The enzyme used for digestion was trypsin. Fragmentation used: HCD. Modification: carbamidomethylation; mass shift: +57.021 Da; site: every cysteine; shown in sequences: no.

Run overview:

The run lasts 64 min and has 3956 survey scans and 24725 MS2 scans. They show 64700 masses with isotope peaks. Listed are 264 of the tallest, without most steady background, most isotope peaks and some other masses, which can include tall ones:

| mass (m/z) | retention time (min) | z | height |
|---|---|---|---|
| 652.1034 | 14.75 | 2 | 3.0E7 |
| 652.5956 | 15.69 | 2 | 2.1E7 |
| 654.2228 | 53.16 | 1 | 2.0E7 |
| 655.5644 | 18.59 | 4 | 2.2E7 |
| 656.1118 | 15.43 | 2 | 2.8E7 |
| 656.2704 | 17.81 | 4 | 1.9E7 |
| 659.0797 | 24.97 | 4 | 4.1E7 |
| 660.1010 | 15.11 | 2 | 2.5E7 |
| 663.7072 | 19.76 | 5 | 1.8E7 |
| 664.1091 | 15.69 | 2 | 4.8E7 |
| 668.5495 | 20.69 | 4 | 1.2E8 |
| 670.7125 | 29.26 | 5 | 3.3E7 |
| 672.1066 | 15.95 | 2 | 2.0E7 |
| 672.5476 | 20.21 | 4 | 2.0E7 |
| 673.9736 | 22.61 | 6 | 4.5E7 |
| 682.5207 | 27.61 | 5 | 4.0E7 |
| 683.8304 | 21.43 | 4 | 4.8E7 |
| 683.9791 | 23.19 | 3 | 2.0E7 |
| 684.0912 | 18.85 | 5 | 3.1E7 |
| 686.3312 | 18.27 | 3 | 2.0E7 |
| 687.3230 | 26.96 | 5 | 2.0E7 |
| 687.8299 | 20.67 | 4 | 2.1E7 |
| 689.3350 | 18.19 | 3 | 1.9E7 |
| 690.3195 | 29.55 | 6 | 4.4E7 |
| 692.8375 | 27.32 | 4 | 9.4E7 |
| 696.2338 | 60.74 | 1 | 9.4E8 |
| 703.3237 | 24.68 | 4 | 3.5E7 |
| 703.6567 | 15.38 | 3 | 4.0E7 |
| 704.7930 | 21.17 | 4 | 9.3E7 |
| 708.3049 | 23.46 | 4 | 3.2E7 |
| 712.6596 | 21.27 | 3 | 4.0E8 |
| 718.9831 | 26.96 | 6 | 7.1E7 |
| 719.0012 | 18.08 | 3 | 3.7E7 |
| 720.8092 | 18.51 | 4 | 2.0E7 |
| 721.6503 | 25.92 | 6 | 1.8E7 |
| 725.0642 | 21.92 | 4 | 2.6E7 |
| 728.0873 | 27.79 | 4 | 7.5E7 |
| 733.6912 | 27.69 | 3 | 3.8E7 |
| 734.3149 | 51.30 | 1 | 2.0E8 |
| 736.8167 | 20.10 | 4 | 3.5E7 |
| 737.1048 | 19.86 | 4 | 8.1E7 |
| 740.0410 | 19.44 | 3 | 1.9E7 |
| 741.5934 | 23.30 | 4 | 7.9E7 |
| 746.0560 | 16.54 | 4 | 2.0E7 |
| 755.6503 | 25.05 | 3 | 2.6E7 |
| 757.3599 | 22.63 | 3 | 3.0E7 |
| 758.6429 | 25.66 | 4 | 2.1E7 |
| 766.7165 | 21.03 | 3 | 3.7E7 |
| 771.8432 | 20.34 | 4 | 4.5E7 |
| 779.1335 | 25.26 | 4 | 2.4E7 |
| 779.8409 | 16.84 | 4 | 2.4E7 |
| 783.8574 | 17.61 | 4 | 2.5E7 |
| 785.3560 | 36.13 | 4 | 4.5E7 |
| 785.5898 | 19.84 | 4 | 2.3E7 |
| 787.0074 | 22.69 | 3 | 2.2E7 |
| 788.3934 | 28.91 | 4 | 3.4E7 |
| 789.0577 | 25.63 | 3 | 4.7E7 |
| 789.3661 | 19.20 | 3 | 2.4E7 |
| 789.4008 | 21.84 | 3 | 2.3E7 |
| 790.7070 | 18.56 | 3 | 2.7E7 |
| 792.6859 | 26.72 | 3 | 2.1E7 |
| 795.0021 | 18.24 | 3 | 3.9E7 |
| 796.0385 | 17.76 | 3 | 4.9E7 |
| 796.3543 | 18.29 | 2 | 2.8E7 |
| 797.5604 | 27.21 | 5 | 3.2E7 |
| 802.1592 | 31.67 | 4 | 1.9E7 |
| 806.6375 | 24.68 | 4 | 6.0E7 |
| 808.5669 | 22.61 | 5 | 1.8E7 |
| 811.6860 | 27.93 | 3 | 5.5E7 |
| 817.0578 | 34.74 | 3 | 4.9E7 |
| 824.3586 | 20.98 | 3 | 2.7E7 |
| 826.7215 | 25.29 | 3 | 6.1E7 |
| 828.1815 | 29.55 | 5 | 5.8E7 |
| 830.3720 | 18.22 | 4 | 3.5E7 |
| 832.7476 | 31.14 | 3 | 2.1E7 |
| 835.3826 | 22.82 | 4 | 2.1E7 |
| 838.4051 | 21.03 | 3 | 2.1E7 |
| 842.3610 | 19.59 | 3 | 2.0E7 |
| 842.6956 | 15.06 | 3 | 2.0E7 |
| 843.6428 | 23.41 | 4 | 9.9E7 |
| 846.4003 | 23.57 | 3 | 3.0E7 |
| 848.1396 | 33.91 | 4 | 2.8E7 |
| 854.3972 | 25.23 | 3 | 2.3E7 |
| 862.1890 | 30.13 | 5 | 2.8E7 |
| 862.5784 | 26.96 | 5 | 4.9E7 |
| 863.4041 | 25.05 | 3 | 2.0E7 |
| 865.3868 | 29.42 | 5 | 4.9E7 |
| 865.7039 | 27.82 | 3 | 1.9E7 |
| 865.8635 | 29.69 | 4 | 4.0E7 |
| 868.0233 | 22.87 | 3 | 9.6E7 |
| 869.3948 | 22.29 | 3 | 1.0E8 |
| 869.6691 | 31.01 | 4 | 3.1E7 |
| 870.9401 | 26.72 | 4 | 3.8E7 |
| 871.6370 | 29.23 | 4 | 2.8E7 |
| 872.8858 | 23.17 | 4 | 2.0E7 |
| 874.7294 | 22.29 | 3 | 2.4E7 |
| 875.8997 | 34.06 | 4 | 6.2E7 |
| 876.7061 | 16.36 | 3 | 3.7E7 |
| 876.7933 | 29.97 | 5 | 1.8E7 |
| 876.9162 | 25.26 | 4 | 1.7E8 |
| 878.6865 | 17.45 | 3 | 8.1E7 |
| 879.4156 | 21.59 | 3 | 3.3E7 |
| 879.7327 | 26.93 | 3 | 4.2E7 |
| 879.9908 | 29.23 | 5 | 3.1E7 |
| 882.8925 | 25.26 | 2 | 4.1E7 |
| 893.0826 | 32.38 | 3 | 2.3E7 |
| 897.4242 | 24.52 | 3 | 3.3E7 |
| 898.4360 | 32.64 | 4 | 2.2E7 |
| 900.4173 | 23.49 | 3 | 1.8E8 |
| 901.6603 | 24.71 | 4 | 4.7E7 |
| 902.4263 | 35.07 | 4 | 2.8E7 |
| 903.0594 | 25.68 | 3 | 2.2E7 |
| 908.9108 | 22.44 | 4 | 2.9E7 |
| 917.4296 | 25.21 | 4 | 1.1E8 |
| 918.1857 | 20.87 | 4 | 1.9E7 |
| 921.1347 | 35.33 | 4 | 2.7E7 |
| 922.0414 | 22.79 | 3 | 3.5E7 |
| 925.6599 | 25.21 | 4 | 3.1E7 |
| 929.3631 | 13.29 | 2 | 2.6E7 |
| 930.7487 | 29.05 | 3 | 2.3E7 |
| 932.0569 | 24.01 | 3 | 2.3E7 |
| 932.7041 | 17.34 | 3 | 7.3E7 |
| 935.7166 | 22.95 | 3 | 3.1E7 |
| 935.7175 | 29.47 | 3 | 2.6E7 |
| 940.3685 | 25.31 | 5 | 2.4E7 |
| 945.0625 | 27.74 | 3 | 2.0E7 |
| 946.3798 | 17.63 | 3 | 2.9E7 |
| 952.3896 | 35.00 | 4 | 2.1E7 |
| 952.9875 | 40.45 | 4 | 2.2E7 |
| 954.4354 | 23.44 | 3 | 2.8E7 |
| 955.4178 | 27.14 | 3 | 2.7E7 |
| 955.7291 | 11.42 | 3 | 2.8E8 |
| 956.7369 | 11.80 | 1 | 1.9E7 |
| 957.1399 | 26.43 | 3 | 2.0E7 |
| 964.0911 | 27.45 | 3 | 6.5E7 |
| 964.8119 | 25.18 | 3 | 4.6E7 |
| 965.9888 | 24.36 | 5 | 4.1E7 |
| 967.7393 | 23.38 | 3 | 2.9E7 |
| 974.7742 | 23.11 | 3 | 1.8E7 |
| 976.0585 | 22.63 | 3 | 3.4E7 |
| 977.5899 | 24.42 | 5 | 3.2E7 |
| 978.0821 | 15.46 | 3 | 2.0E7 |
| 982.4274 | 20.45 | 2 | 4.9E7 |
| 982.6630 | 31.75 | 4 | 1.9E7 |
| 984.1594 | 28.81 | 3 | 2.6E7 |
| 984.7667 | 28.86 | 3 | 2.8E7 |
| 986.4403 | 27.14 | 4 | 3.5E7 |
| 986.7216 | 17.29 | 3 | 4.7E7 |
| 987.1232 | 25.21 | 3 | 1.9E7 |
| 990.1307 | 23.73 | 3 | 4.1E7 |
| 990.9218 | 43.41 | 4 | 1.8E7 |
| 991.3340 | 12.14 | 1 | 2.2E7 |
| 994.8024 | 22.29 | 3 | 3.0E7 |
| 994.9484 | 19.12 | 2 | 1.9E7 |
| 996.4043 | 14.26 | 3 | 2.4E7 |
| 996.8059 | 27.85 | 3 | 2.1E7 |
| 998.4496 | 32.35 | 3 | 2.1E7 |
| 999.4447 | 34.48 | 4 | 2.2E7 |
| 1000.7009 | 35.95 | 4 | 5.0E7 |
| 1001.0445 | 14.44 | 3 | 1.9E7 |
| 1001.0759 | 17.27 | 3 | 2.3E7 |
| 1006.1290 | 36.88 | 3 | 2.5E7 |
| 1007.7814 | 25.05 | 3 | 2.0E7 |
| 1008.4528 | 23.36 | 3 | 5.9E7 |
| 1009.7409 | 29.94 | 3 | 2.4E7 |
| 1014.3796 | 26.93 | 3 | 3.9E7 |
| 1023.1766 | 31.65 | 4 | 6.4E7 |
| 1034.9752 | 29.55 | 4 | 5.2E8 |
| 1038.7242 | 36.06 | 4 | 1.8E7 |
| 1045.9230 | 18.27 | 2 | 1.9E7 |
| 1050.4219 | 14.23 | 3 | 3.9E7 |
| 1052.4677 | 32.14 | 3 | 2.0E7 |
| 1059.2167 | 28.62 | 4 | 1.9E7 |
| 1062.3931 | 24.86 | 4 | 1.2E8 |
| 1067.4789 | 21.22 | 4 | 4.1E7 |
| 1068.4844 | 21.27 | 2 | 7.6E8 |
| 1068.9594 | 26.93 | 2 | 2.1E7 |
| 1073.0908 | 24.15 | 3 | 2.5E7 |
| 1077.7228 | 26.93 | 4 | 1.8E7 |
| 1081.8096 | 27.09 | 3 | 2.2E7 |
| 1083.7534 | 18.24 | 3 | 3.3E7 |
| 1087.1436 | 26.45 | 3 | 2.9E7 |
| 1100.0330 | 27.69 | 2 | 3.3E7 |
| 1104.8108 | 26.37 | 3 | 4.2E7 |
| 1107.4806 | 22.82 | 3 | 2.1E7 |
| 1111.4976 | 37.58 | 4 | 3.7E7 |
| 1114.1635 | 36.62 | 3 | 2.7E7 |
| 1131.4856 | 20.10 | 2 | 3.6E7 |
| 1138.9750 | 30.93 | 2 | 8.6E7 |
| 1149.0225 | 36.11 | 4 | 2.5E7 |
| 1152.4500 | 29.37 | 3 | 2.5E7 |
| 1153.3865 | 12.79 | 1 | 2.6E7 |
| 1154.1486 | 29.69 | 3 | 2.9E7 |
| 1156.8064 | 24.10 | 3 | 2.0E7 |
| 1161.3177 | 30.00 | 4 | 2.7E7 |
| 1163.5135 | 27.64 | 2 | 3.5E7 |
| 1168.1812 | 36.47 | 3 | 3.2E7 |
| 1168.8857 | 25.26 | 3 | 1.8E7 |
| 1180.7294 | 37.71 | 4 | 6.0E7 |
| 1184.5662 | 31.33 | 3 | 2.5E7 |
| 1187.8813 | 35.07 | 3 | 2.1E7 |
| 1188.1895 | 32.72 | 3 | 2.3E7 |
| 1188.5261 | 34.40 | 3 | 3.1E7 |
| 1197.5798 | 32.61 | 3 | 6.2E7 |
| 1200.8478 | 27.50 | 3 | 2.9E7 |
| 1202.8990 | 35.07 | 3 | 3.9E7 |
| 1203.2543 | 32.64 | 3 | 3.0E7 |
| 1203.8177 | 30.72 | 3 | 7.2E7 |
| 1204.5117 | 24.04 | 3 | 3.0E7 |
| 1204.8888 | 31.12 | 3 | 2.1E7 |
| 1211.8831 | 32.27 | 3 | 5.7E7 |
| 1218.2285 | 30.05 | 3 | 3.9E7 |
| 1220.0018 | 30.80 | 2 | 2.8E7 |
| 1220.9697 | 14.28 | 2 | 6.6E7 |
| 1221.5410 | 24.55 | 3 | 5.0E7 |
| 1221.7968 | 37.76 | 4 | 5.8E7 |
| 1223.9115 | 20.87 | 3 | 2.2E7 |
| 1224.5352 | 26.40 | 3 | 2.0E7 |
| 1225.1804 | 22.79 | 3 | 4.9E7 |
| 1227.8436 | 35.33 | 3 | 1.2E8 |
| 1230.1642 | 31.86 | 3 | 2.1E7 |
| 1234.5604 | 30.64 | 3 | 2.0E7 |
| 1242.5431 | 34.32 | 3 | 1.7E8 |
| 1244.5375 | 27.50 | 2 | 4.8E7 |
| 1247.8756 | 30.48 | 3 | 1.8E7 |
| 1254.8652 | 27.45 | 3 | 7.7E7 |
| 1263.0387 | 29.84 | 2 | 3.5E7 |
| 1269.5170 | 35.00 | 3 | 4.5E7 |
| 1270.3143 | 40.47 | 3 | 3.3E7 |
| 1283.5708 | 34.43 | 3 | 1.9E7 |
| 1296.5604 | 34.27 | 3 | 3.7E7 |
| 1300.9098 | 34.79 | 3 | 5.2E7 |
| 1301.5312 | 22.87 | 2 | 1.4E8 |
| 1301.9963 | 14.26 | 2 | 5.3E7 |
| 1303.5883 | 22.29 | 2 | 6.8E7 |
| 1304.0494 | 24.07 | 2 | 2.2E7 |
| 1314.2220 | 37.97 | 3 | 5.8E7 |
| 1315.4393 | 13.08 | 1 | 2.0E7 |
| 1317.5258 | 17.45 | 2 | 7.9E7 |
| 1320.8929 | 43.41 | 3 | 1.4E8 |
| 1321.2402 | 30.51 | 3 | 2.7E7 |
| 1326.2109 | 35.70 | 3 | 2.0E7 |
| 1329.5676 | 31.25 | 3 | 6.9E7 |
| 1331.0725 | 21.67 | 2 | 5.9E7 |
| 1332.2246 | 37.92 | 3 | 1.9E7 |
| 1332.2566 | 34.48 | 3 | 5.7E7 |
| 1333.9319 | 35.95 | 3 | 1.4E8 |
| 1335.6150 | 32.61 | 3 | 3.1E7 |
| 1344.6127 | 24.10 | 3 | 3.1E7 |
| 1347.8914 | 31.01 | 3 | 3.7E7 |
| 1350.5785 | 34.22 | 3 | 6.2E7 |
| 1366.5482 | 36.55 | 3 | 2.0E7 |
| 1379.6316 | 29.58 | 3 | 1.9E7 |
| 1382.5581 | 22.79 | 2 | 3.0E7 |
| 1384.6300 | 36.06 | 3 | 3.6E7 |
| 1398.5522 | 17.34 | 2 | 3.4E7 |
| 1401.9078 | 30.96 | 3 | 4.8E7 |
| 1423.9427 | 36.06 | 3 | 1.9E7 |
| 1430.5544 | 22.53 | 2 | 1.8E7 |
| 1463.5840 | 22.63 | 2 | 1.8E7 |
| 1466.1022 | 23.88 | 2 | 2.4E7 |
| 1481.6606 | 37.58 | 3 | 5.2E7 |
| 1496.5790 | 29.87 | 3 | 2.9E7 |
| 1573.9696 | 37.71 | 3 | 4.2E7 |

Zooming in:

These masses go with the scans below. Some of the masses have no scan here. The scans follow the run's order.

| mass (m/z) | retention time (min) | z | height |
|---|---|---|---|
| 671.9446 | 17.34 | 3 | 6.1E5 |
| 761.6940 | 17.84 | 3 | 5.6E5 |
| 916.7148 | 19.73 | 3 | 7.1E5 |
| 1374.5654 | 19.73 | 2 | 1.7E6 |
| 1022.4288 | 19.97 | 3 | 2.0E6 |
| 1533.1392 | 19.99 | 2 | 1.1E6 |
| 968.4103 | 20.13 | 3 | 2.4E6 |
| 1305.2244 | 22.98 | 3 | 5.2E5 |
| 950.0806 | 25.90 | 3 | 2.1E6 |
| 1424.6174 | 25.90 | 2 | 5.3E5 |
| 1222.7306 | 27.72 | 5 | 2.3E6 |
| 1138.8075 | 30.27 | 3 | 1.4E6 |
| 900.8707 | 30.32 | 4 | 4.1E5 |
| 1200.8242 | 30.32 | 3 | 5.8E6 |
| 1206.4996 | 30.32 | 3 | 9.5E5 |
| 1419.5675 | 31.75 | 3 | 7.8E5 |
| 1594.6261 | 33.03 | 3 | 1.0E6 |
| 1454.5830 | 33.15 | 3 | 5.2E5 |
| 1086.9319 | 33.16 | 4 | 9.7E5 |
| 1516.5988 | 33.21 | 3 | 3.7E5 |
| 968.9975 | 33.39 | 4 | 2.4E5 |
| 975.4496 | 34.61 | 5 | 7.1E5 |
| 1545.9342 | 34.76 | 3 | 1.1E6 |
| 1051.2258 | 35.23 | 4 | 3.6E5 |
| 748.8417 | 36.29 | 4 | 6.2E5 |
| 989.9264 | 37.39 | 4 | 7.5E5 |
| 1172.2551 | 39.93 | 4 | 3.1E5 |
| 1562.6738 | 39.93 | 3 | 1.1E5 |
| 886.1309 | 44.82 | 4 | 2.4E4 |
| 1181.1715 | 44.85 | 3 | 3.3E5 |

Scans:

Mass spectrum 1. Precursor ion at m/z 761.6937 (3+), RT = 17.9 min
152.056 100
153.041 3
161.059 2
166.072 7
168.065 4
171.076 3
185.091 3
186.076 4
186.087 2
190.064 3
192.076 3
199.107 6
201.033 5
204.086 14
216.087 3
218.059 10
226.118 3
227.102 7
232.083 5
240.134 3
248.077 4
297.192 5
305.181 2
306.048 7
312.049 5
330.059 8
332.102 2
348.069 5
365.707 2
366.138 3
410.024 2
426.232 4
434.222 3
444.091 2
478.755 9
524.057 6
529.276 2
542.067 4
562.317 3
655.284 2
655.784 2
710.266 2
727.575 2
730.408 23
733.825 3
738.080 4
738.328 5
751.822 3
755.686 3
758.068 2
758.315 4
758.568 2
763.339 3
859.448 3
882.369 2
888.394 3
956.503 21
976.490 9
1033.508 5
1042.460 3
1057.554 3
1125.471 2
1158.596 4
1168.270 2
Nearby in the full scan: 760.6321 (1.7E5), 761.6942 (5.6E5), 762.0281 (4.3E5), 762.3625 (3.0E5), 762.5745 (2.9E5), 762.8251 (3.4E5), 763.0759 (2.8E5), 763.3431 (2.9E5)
Top hit: GCNPSGHTQSVTTPEPAKEGTK
Probability: 99%
Annotation:
190.064 a(2)
218.059 b(2)
297.192 int(PAK)
305.181 y(3)
332.102 b(3)
365.707 y(7)++
426.232 int(EPAK)
434.222 y(4)
478.755 y(9)++
529.276 y(10)++
562.317 y(5)
655.284 b(13)-H2O++
655.784 b(13)-H2O++ isotope
710.266 b(7)
730.408 y(7)
755.686 p-H2O+++
859.448 y(8)
956.503 y(9)
976.490 y(19)++
1033.508 y(20)++
1057.554 y(10)
1125.471 b(11)
1158.596 y(11)

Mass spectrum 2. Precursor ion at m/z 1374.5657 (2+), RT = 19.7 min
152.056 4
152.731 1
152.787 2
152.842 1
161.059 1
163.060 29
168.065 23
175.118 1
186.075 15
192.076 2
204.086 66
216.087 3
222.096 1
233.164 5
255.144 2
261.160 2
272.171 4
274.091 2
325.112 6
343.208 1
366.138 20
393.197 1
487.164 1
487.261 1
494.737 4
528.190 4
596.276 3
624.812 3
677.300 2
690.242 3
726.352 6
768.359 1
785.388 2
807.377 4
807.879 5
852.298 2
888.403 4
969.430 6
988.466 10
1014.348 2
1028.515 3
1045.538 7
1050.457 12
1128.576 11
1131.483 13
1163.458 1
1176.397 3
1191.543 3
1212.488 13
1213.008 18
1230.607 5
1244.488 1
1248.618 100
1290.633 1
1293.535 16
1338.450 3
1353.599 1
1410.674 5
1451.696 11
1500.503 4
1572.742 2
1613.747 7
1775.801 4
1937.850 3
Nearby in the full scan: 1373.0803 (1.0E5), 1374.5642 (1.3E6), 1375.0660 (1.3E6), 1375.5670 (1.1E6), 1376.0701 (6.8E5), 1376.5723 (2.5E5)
Top hit: FLPSN(HexNAc2Hex8)GSAPR
Probability: 90%
Annotation:
168.065 HexNAc-2H2O
175.118 y(1)
186.075 HexNAc-H2O
204.086 HexNAc
233.164 a(2)
255.144 y(2)-NH3
261.160 b(2)
272.171 y(2)
343.208 y(3)
366.138 HexHexNAc
393.197 y(8)++
487.261 y(5)
528.190 Hex2HexNAc
624.812 Y1++
726.352 Y2++
768.359 y(8)-NH3
785.388 y(8)
807.377 Y3++
807.879 Y3++ isotope
888.403 Y4++
969.430 Y5++
1045.538 Y0
1248.618 Y1
1451.696 Y2
1613.747 Y3
1775.801 Y4
1937.850 Y5

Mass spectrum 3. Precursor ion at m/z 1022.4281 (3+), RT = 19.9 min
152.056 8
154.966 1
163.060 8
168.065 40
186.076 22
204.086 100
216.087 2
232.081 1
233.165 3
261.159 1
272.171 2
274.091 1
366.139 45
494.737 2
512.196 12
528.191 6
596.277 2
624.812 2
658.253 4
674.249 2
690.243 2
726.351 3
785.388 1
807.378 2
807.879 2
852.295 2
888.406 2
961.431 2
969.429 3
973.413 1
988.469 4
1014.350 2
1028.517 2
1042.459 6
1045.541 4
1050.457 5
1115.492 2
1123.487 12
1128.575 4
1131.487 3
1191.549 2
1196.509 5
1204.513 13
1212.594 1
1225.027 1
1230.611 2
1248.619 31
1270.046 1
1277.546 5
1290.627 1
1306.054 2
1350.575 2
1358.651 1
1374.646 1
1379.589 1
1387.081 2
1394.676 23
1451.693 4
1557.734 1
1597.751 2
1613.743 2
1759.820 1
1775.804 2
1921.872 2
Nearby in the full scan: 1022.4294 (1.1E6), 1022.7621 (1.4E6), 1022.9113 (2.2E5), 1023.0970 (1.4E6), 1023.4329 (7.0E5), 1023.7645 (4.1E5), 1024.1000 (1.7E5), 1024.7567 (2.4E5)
Top hit: FLPSN(HexNAc3Hex6Fuc1NeuAc1)GSAPR selected as M+1
Probability: 90%
Annotation:
168.065 HexNAc-2H2O
186.076 HexNAc-H2O
204.086 HexNAc
233.165 a(2)
261.159 b(2)
272.171 y(2)
274.091 NeuAc-H2O
366.139 HexHexNAc
512.196 HexHexNAcFuc
528.191 Hex2HexNAc
624.812 Y1++
726.351 Y2++
785.388 y(8)
807.378 Y3++
807.879 Y3++ isotope
888.406 Y4++
969.429 Y5++
1045.541 Y0
1248.619 Y1
1394.676 Y1+Fuc
1451.693 Y2
1597.751 Y2+Fuc
1613.743 Y3
1775.804 Y4

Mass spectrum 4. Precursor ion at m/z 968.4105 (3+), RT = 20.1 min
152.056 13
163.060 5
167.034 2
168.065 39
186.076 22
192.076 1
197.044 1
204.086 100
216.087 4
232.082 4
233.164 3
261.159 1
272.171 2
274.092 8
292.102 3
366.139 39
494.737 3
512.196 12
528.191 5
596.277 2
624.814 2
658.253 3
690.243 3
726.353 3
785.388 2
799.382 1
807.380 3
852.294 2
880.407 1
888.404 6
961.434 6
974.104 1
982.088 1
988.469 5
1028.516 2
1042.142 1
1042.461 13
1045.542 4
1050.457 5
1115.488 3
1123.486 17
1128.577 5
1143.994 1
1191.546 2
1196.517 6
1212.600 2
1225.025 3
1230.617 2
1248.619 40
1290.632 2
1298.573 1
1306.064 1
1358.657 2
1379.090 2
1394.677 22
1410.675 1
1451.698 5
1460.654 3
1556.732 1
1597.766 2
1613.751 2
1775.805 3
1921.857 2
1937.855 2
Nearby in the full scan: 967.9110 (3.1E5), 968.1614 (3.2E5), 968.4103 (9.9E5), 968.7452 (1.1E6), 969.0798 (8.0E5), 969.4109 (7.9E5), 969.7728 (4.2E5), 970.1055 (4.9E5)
Top hit: FLPSN(HexNAc3Hex5Fuc1NeuAc1)GSAPR selected as M+1
Probability: 90%
Annotation:
168.065 HexNAc-2H2O
186.076 HexNAc-H2O
204.086 HexNAc
233.164 a(2)
261.159 b(2)
272.171 y(2)
274.092 NeuAc-H2O
292.102 NeuAc
366.139 HexHexNAc
512.196 HexHexNAcFuc
528.191 Hex2HexNAc
624.814 Y1++
726.353 Y2++
785.388 y(8)
799.382 Y2+Fuc++
807.380 Y3++
888.404 Y4++
1045.542 Y0
1248.619 Y1
1394.677 Y1+Fuc
1451.698 Y2
1597.766 Y2+Fuc
1613.751 Y3
1775.805 Y4
1937.855 Y5

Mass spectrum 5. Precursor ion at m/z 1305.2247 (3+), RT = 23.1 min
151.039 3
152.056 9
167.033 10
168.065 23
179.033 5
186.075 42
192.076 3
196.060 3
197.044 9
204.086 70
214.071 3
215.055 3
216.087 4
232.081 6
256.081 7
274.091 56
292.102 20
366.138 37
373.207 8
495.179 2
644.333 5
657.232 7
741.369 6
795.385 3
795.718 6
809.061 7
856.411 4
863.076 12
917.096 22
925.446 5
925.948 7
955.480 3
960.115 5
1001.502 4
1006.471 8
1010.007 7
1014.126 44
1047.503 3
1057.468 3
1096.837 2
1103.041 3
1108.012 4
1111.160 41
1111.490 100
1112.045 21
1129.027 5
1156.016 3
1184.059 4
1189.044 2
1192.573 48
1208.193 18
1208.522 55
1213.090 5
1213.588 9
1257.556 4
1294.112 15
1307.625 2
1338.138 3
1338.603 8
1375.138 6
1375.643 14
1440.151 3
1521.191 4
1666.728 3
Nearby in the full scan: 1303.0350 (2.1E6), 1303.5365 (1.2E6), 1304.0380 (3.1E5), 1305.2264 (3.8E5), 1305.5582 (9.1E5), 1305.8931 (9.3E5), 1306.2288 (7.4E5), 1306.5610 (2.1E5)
Top hit: no peptide assigned

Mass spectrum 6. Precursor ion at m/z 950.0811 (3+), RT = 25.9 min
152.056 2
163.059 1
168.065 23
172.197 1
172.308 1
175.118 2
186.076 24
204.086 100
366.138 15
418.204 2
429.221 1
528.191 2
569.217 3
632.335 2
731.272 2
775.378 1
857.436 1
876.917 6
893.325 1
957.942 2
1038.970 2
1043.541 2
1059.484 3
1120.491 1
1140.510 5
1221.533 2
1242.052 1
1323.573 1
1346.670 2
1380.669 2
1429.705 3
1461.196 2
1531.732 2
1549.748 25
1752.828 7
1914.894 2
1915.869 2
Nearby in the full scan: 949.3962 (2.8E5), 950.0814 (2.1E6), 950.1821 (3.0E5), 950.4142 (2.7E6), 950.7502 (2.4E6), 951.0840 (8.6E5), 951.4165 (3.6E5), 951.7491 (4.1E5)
Top hit: EIVCN(HexNAc5Hex3)VTLGGER
Probability: 90%
Annotation:
168.065 HexNAc-2H2O
175.118 y(1)
186.076 HexNAc-H2O
204.086 HexNAc
366.138 HexHexNAc
418.204 y(4)
528.191 Hex2HexNAc
632.335 y(6)
775.378 Y1++
876.917 Y2++
957.942 Y3++
1038.970 Y4++
1346.670 Y0
1549.748 Y1
1752.828 Y2
1914.894 Y3

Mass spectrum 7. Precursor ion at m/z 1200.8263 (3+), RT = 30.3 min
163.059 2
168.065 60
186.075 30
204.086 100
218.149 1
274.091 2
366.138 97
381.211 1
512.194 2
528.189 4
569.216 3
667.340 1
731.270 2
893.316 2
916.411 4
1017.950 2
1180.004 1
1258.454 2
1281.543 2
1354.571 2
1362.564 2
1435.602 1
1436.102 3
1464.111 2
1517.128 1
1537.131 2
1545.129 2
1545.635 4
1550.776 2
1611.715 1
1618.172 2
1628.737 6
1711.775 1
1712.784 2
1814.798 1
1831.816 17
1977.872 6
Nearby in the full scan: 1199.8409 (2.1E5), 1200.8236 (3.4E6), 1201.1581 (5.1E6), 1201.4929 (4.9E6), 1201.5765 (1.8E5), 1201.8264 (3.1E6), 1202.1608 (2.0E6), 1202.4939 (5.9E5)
Top hit: VDLEDFEN(HexNAc5Hex5Fuc1)NTAYAK
Probability: 90%
Annotation:
168.065 HexNAc-2H2O
186.075 HexNAc-H2O
204.086 HexNAc
218.149 y(2)
366.138 HexHexNAc
381.211 y(3)
512.194 HexHexNAcFuc
528.189 Hex2HexNAc
667.340 y(6)
916.411 Y1++
1017.950 Y2++
1180.004 Y4++
1628.737 Y0
1831.816 Y1
1977.872 Y1+Fuc

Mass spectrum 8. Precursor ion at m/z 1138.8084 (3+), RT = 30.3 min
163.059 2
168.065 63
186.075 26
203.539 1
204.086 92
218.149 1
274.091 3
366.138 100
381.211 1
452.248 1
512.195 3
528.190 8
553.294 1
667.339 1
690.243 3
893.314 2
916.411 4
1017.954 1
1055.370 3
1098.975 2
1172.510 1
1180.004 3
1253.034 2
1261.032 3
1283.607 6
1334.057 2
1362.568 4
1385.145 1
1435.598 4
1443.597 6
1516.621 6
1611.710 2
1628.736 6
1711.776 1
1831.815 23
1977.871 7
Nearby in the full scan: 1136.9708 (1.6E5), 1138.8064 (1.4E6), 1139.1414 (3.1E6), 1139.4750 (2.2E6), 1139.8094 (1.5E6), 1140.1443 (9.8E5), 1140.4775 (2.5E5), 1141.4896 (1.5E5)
Top hit: VDLEDFENNTAYAK carrying about 1785 Da of N-glycan of unsettled composition, taking the precursor as the M+1 isotope peak
Probability: 90%
Annotation:
168.065 HexNAc-2H2O
186.075 HexNAc-H2O
204.086 HexNAc
218.149 y(2)
366.138 HexHexNAc
381.211 y(3)
452.248 y(4)
528.190 Hex2HexNAc
553.294 y(5)
667.339 y(6)
916.411 Y1++
1017.954 Y2++
1098.975 Y3++
1172.510 y(10)
1180.004 Y4++
1261.032 Y5++
1628.736 Y0
1831.815 Y1

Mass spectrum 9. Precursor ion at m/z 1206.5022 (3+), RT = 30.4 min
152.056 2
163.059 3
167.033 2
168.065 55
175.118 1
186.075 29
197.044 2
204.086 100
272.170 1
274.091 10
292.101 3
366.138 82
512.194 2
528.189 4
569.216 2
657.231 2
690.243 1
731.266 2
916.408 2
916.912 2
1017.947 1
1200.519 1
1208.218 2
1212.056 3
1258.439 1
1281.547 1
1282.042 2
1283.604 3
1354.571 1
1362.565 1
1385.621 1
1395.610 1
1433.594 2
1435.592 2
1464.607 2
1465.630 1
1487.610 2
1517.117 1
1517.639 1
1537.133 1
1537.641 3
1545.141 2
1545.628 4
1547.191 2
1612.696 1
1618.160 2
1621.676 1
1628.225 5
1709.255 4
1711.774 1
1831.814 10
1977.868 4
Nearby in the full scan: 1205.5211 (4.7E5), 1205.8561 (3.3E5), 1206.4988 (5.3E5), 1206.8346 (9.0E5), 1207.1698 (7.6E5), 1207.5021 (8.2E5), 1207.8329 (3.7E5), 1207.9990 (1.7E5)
Top hit: unidentified

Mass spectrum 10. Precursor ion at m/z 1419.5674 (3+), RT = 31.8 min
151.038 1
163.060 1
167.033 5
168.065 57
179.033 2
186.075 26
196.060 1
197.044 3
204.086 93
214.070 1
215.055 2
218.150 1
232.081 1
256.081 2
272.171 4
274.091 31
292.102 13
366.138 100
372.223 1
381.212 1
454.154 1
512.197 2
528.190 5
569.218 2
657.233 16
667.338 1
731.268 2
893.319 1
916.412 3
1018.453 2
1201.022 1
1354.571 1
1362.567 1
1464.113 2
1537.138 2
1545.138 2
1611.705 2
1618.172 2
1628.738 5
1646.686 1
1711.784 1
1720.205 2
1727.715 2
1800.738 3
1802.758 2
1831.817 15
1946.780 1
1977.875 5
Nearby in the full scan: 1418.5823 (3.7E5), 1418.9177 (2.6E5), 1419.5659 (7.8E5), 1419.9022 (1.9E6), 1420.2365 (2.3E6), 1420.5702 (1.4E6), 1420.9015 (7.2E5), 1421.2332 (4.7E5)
Top hit: VDLEDFEN(HexNAc6Hex6Fuc1NeuAc1)NTAYAK
Probability: 90%
Annotation:
168.065 HexNAc-2H2O
186.075 HexNAc-H2O
204.086 HexNAc
218.150 y(2)
274.091 NeuAc-H2O
292.102 NeuAc
366.138 HexHexNAc
381.212 y(3)
512.197 HexHexNAcFuc
528.190 Hex2HexNAc
657.233 HexHexNAcNeuAc
667.338 y(6)
916.412 Y1++
1628.738 Y0
1831.817 Y1
1977.875 Y1+Fuc

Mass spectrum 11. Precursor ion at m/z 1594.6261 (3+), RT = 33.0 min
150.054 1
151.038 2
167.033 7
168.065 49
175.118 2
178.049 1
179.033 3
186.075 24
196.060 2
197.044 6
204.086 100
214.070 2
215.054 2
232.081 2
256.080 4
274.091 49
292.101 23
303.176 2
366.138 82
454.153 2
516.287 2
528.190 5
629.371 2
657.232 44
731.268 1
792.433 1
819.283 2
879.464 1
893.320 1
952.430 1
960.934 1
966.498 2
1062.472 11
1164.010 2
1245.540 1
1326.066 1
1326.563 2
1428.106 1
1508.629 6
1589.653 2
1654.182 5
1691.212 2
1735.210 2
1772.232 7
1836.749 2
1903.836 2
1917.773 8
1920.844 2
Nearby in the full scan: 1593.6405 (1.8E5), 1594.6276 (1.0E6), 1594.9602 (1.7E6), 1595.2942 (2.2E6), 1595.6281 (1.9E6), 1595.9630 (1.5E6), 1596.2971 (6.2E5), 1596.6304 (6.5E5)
Top hit: QNQCFYNSSYLNVQR with an N-glycan of composition HexNAc5Hex6NeuAc3 (+2861.000 Da) (unlocalised)
Probability: 90%
Annotation:
168.065 HexNAc-2H2O
175.118 y(1)
186.075 HexNAc-H2O
204.086 HexNAc
274.091 NeuAc-H2O
292.101 NeuAc
303.176 y(2)
366.138 HexHexNAc
516.287 y(4)
528.190 Hex2HexNAc
629.371 y(5)
657.232 HexHexNAcNeuAc
792.433 y(6)
879.464 y(7)
960.934 Y0++
966.498 y(8)
1062.472 Y1++
1164.010 Y2++
1326.066 Y4++
1326.563 Y4++ isotope
1920.844 Y0

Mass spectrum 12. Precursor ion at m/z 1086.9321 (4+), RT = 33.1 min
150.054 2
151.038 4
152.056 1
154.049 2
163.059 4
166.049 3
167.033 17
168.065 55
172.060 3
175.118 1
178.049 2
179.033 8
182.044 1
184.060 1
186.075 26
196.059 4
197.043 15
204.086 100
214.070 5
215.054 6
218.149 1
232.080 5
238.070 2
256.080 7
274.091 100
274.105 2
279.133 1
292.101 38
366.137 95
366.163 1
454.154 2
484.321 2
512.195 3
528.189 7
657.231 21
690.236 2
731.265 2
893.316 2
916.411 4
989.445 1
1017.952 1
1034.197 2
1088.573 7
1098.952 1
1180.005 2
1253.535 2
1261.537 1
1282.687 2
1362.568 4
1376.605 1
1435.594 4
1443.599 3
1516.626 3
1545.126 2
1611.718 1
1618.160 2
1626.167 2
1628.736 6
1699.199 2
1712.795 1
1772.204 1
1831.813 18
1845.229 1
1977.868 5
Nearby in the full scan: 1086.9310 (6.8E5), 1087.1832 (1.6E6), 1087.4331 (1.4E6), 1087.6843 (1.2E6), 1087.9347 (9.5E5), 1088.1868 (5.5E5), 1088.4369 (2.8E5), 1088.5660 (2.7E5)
Top hit: no confident match

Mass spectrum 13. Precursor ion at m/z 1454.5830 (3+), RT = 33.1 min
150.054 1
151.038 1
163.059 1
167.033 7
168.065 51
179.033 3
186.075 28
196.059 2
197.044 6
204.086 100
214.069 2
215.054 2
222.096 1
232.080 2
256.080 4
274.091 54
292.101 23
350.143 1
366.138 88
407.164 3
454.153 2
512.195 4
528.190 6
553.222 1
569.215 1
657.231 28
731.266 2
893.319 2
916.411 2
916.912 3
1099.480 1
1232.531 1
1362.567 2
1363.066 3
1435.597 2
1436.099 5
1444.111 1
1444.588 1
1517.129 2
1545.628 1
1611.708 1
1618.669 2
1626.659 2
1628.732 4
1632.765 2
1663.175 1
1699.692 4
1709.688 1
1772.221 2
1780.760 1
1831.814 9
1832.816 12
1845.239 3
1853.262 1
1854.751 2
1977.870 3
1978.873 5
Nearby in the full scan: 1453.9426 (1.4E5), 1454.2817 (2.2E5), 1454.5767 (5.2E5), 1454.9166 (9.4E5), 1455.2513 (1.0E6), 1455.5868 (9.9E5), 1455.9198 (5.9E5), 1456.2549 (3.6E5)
Top hit: no confident match

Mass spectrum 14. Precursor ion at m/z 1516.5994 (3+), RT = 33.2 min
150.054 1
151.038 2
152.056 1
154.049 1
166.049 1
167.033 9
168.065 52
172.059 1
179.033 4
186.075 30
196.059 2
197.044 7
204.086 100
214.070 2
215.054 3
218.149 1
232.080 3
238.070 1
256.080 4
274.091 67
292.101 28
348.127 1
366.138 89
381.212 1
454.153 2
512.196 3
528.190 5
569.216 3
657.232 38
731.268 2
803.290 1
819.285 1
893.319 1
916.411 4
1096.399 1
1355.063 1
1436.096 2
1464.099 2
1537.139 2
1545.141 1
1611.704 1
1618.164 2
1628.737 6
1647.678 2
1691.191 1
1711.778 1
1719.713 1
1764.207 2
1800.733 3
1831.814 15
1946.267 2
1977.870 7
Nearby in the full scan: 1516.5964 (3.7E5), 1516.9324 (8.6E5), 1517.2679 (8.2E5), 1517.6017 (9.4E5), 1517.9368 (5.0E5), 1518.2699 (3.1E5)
Top hit: not identified

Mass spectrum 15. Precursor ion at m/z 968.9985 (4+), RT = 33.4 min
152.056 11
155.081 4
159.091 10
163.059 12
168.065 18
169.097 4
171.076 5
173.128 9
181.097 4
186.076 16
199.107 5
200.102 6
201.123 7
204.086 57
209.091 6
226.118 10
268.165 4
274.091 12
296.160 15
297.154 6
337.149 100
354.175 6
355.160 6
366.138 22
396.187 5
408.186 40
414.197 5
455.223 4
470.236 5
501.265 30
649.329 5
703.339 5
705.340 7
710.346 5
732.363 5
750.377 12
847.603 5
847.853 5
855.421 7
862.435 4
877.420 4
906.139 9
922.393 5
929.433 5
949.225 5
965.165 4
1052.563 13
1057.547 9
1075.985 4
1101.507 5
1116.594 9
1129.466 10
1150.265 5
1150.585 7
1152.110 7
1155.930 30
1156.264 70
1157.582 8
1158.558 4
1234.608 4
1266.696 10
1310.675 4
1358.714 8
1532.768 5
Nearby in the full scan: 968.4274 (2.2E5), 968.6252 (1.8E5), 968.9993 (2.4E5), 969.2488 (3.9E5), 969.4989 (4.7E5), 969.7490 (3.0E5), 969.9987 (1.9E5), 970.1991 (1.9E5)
Top hit: (pyro)-QPQAPPTPQQTPSTQAQGLPAQAQATPQHQQQLFLK
Probability: 90%
Annotation:
181.097 a(2)
209.091 b(2)
268.165 int(GLP)
296.160 int(PPT)
297.154 int(PQA)
337.149 b(3)
354.175 int(PQQ)
408.186 b(4)
414.197 int(QTPS)
455.223 int(TPQQ)
649.329 int(PPTPQQ)
703.339 b(7)
906.139 y(25)+++
1052.563 y(19)++
1057.547 y(29)+++
1116.594 y(20)++
1152.110 y(21)++
1155.930 y(32)+++
1156.264 y(32)+++ isotope
1266.696 y(10)
1358.714 y(25)++

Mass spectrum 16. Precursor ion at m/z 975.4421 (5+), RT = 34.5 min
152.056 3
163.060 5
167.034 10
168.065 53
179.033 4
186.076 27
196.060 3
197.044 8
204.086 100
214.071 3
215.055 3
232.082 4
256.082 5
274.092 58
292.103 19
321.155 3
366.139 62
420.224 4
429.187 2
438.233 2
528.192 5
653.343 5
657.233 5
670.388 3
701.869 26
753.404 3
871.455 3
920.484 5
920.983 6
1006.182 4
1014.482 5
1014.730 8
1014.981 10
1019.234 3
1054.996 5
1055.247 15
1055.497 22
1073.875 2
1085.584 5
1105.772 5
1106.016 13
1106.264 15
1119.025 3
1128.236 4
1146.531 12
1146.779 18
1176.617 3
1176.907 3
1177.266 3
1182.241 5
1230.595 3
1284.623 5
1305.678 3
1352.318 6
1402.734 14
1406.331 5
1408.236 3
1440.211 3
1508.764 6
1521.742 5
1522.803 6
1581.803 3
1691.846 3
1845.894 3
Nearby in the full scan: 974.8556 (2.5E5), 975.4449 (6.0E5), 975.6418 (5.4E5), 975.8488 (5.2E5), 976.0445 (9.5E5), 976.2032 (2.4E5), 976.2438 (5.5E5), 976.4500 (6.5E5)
Top hit: none found

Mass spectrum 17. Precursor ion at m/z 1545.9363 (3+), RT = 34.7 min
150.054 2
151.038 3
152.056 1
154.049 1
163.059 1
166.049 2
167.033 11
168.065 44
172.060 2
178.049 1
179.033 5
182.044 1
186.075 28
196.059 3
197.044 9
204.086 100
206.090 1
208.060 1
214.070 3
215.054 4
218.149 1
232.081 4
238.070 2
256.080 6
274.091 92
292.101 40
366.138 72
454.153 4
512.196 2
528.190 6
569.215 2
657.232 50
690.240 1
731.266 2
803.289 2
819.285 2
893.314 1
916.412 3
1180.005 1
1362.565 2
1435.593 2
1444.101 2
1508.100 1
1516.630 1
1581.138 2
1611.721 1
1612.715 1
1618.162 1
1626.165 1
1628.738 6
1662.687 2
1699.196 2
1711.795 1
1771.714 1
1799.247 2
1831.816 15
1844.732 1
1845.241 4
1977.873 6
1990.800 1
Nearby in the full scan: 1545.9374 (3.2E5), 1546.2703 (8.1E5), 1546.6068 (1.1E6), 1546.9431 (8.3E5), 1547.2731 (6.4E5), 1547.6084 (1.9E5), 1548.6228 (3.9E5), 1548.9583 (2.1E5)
Top hit: unidentified

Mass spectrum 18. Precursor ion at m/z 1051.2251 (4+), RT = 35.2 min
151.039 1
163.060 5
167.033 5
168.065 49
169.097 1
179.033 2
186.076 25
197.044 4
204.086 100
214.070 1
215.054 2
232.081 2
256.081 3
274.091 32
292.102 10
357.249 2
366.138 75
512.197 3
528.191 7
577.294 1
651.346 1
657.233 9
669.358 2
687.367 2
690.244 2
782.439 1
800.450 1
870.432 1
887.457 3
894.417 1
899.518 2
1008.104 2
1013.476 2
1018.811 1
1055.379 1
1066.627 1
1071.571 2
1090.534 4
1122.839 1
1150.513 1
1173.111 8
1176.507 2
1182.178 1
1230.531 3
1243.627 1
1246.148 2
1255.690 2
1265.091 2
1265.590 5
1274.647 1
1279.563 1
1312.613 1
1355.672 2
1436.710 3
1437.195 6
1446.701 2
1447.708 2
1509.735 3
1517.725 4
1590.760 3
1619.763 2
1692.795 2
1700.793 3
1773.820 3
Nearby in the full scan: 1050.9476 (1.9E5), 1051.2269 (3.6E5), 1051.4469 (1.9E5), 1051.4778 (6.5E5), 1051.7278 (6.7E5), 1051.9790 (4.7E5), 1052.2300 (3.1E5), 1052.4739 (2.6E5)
Top hit: SLTQGSLIVGDLAPVN(HexNAc4Hex5Fuc1NeuAc1)GTSQGK
Probability: 90%
Annotation:
168.065 HexNAc-2H2O
169.097 int(AP)
186.076 HexNAc-H2O
204.086 HexNAc
274.091 NeuAc-H2O
292.102 NeuAc
366.138 HexHexNAc
512.197 HexHexNAcFuc
528.191 Hex2HexNAc
577.294 y(6)
657.233 HexHexNAcNeuAc
669.358 b(7)-H2O
687.367 b(7)
782.439 b(8)-H2O
800.450 b(8)
870.432 y(9)-NH3
887.457 y(9)
899.518 b(9)
1071.571 b(11)
1173.111 Y1++
1243.627 y(13)
1246.148 Y1+Fuc++
1255.690 b(13)
1274.647 Y2++
1355.672 Y3++
1436.710 Y4++
1517.725 Y5++

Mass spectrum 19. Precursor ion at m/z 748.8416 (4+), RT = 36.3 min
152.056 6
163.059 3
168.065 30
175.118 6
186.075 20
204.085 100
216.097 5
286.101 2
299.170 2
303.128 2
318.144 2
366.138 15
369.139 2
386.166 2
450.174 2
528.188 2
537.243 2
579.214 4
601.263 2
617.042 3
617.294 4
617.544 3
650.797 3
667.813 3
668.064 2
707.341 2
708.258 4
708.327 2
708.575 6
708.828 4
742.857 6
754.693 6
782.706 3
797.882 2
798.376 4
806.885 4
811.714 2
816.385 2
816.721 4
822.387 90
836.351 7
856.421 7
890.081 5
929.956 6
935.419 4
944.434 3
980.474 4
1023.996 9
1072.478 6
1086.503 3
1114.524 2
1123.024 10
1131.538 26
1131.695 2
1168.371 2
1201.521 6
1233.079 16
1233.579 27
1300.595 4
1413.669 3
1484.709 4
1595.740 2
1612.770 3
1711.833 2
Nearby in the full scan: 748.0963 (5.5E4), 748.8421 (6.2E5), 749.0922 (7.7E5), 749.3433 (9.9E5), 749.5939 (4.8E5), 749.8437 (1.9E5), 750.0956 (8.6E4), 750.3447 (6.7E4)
Top hit: TN(HexNAc2Hex2)STFVQALVEHVKEECDR
Probability: 90%
Annotation:
168.065 HexNAc-2H2O
175.118 y(1)
186.075 HexNAc-H2O
204.085 HexNAc
216.097 b(2)
286.101 b(3)-NH3
299.170 int(VQA)
303.128 b(3)
366.138 HexHexNAc
386.166 b(4)-H2O
450.174 y(3)
528.188 Hex2HexNAc
579.214 y(4)
601.263 y(9)++
617.042 Y1++++
617.294 Y1++++ isotope
617.544 Y1++++ 2nd isotope
650.797 y(10)++
667.813 Y2++++
668.064 Y2++++ isotope
707.341 y(11)++
708.258 y(5)
708.327 Y3++++
708.575 Y3++++ isotope
708.828 Y3++++ 2nd isotope
742.857 y(12)++
754.693 Y0+++
797.882 y(13)-H2O++
798.376 y(13)-NH3++
806.885 y(13)++
822.387 Y1+++
836.351 y(6)
856.421 y(14)++
890.081 Y2+++
929.956 y(15)++
935.419 y(7)
980.474 y(16)++
1023.996 y(17)++
1072.478 y(8)
1131.538 Y0++
1201.521 y(9)
1233.079 Y1++
1233.579 Y1++ isotope
1300.595 y(10)
1413.669 y(11)
1484.709 y(12)
1595.740 y(13)-NH3
1612.770 y(13)
1711.833 y(14)

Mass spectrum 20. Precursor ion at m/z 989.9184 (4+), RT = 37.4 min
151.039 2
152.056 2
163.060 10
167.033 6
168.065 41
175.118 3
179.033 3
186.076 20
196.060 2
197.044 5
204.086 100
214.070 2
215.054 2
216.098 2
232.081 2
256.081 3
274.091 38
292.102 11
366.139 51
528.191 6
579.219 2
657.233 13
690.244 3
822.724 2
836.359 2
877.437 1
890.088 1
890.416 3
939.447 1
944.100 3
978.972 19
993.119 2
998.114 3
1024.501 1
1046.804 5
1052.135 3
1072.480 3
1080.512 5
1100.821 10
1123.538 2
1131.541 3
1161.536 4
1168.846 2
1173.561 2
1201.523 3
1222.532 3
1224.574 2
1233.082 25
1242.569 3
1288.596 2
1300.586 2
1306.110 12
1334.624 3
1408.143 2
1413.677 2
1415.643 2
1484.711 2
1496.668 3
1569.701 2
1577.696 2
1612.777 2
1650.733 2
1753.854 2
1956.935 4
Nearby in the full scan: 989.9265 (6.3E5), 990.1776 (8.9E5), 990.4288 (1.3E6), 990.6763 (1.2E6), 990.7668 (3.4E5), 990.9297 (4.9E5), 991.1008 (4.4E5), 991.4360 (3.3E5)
Top hit: TNSTFVQALVEHVKEECDR with an N-glycan of about 1695 Da, composition not settled
Probability: 90%
Annotation:
168.065 HexNAc-2H2O
175.118 y(1)
186.076 HexNAc-H2O
204.086 HexNAc
216.098 b(2)
274.091 NeuAc-H2O
292.102 NeuAc
366.139 HexHexNAc
528.191 Hex2HexNAc
579.219 y(4)
657.233 HexHexNAcNeuAc
690.244 y(5)-H2O
836.359 y(6)
890.088 Y2+++
890.416 Y2+++ isotope
944.100 Y3+++
998.114 Y4+++
1052.135 Y5+++
1072.480 y(8)
1131.541 Y0++
1201.523 y(9)
1233.082 Y1++
1300.586 y(10)
1306.110 Y1+Fuc++
1334.624 Y2++
1413.677 y(11)
1415.643 Y3++
1484.711 y(12)
1496.668 Y4++
1577.696 Y5++
1612.777 y(13)

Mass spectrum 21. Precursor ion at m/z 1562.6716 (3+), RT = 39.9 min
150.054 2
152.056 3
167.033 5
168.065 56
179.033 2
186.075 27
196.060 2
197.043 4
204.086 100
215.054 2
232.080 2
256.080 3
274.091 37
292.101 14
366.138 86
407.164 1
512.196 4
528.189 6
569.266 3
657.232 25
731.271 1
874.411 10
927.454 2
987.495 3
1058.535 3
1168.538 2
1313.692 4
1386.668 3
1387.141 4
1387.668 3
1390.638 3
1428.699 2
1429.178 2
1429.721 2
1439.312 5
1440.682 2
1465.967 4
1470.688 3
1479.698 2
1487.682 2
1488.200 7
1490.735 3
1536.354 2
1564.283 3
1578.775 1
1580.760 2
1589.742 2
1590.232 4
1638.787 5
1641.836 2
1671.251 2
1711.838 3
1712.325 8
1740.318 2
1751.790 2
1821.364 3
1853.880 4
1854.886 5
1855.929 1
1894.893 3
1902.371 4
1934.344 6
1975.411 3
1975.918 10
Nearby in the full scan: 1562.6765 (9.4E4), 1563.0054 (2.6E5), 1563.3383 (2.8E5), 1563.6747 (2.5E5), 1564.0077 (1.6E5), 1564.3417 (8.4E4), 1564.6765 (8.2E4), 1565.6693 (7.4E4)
Top hit: NISDGFDGIPDNVDAALALPAHSYSGR, glycosylated (about 1914 Da of glycan, composition uncertain)
Probability: 90%
Annotation:
168.065 HexNAc-2H2O
186.075 HexNAc-H2O
204.086 HexNAc
274.091 NeuAc-H2O
292.101 NeuAc
366.138 HexHexNAc
528.189 Hex2HexNAc
569.266 y(5)
657.232 HexHexNAcNeuAc
874.411 y(8)
927.454 y(18)++
987.495 y(9)
1058.535 y(10)
1313.692 y(13)
1386.668 Y0++
1428.699 y(14)
1488.200 Y1++
1589.742 Y2++
1590.232 Y2++ isotope
1641.836 y(16)
1751.790 Y4++
1853.880 y(18)
1854.886 y(18) isotope

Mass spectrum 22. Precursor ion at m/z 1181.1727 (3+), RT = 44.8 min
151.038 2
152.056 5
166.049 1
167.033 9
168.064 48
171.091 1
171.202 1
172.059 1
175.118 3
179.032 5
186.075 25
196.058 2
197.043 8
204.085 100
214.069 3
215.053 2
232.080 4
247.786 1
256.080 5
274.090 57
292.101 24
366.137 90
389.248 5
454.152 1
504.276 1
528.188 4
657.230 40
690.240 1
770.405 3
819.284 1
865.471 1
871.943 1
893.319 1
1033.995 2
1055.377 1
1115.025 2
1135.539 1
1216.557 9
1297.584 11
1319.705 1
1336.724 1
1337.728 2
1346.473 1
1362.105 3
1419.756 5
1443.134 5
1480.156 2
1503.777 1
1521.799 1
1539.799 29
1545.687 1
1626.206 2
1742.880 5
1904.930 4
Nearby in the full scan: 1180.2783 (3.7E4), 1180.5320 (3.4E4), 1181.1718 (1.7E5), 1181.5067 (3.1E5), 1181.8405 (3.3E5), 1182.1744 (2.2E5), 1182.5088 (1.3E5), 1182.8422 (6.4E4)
Top hit: LMN(HexNAc4Hex5NeuAc2)LTFLDLTR
Probability: 90%
Annotation:
168.064 HexNAc-2H2O
175.118 y(1)
186.075 HexNAc-H2O
204.085 HexNAc
274.090 NeuAc-H2O
292.101 NeuAc
366.137 HexHexNAc
389.248 y(3)
504.276 y(4)
528.188 Hex2HexNAc
657.230 HexHexNAcNeuAc
770.405 Y1++
865.471 y(7)
871.943 Y2++
1033.995 Y4++
1115.025 Y5++
1336.724 Y0
1337.728 Y0 isotope
1539.799 Y1
1742.880 Y2
1904.930 Y3

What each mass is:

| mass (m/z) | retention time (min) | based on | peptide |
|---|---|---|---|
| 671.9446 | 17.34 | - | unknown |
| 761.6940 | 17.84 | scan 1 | GCNPSGHTQSVTTPEPAKEGTK |
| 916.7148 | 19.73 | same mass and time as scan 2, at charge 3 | FLPSN(HexNAc2Hex8)GSAPR |
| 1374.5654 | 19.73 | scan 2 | FLPSN(HexNAc2Hex8)GSAPR |
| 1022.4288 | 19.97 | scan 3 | FLPSN(HexNAc3Hex6Fuc1NeuAc1)GSAPR selected as M+1 |
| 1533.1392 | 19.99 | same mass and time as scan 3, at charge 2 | FLPSN(HexNAc3Hex6Fuc1NeuAc1)GSAPR selected as M+1 |
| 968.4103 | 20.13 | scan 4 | FLPSN(HexNAc3Hex5Fuc1NeuAc1)GSAPR selected as M+1 |
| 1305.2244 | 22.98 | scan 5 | unknown |
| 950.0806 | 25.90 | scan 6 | EIVCN(HexNAc5Hex3)VTLGGER |
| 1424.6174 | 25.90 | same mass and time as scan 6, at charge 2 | EIVCN(HexNAc5Hex3)VTLGGER |
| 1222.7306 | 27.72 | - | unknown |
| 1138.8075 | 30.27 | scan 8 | VDLEDFENNTAYAK with an N-glycan of about 1785 Da, composition not settled, taking the precursor as the M+1 isotope peak |
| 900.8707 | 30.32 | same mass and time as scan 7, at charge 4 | VDLEDFEN(HexNAc5Hex5Fuc1)NTAYAK |
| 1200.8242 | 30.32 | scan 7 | VDLEDFEN(HexNAc5Hex5Fuc1)NTAYAK |
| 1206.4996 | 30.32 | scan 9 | unknown |
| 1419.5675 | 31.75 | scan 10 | VDLEDFEN(HexNAc6Hex6Fuc1NeuAc1)NTAYAK |
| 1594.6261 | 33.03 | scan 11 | QNQCFYNSSYLNVQR and an N-glycan of composition HexNAc5Hex6NeuAc3 (+2861.000 Da), position not fixed by the fragments |
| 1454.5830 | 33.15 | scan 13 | unknown |
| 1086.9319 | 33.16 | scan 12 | unknown |
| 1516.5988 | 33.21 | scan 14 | unknown |
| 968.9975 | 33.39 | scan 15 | (pyro)-QPQAPPTPQQTPSTQAQGLPAQAQATPQHQQQLFLK |
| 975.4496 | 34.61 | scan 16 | unknown |
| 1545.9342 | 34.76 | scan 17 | unknown |
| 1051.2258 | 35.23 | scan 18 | SLTQGSLIVGDLAPVN(HexNAc4Hex5Fuc1NeuAc1)GTSQGK |
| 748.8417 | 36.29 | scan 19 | TN(HexNAc2Hex2)STFVQALVEHVKEECDR |
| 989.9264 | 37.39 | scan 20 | TNSTFVQALVEHVKEECDR carrying about 1695 Da of N-glycan of unsettled composition |
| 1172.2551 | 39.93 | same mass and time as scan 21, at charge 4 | NISDGFDGIPDNVDAALALPAHSYSGR carrying about 1914 Da of N-glycan of unsettled composition |
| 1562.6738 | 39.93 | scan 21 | NISDGFDGIPDNVDAALALPAHSYSGR carrying about 1914 Da of N-glycan of unsettled composition |
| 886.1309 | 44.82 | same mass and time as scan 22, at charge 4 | LMN(HexNAc4Hex5NeuAc2)LTFLDLTR |
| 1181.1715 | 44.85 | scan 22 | LMN(HexNAc4Hex5NeuAc2)LTFLDLTR |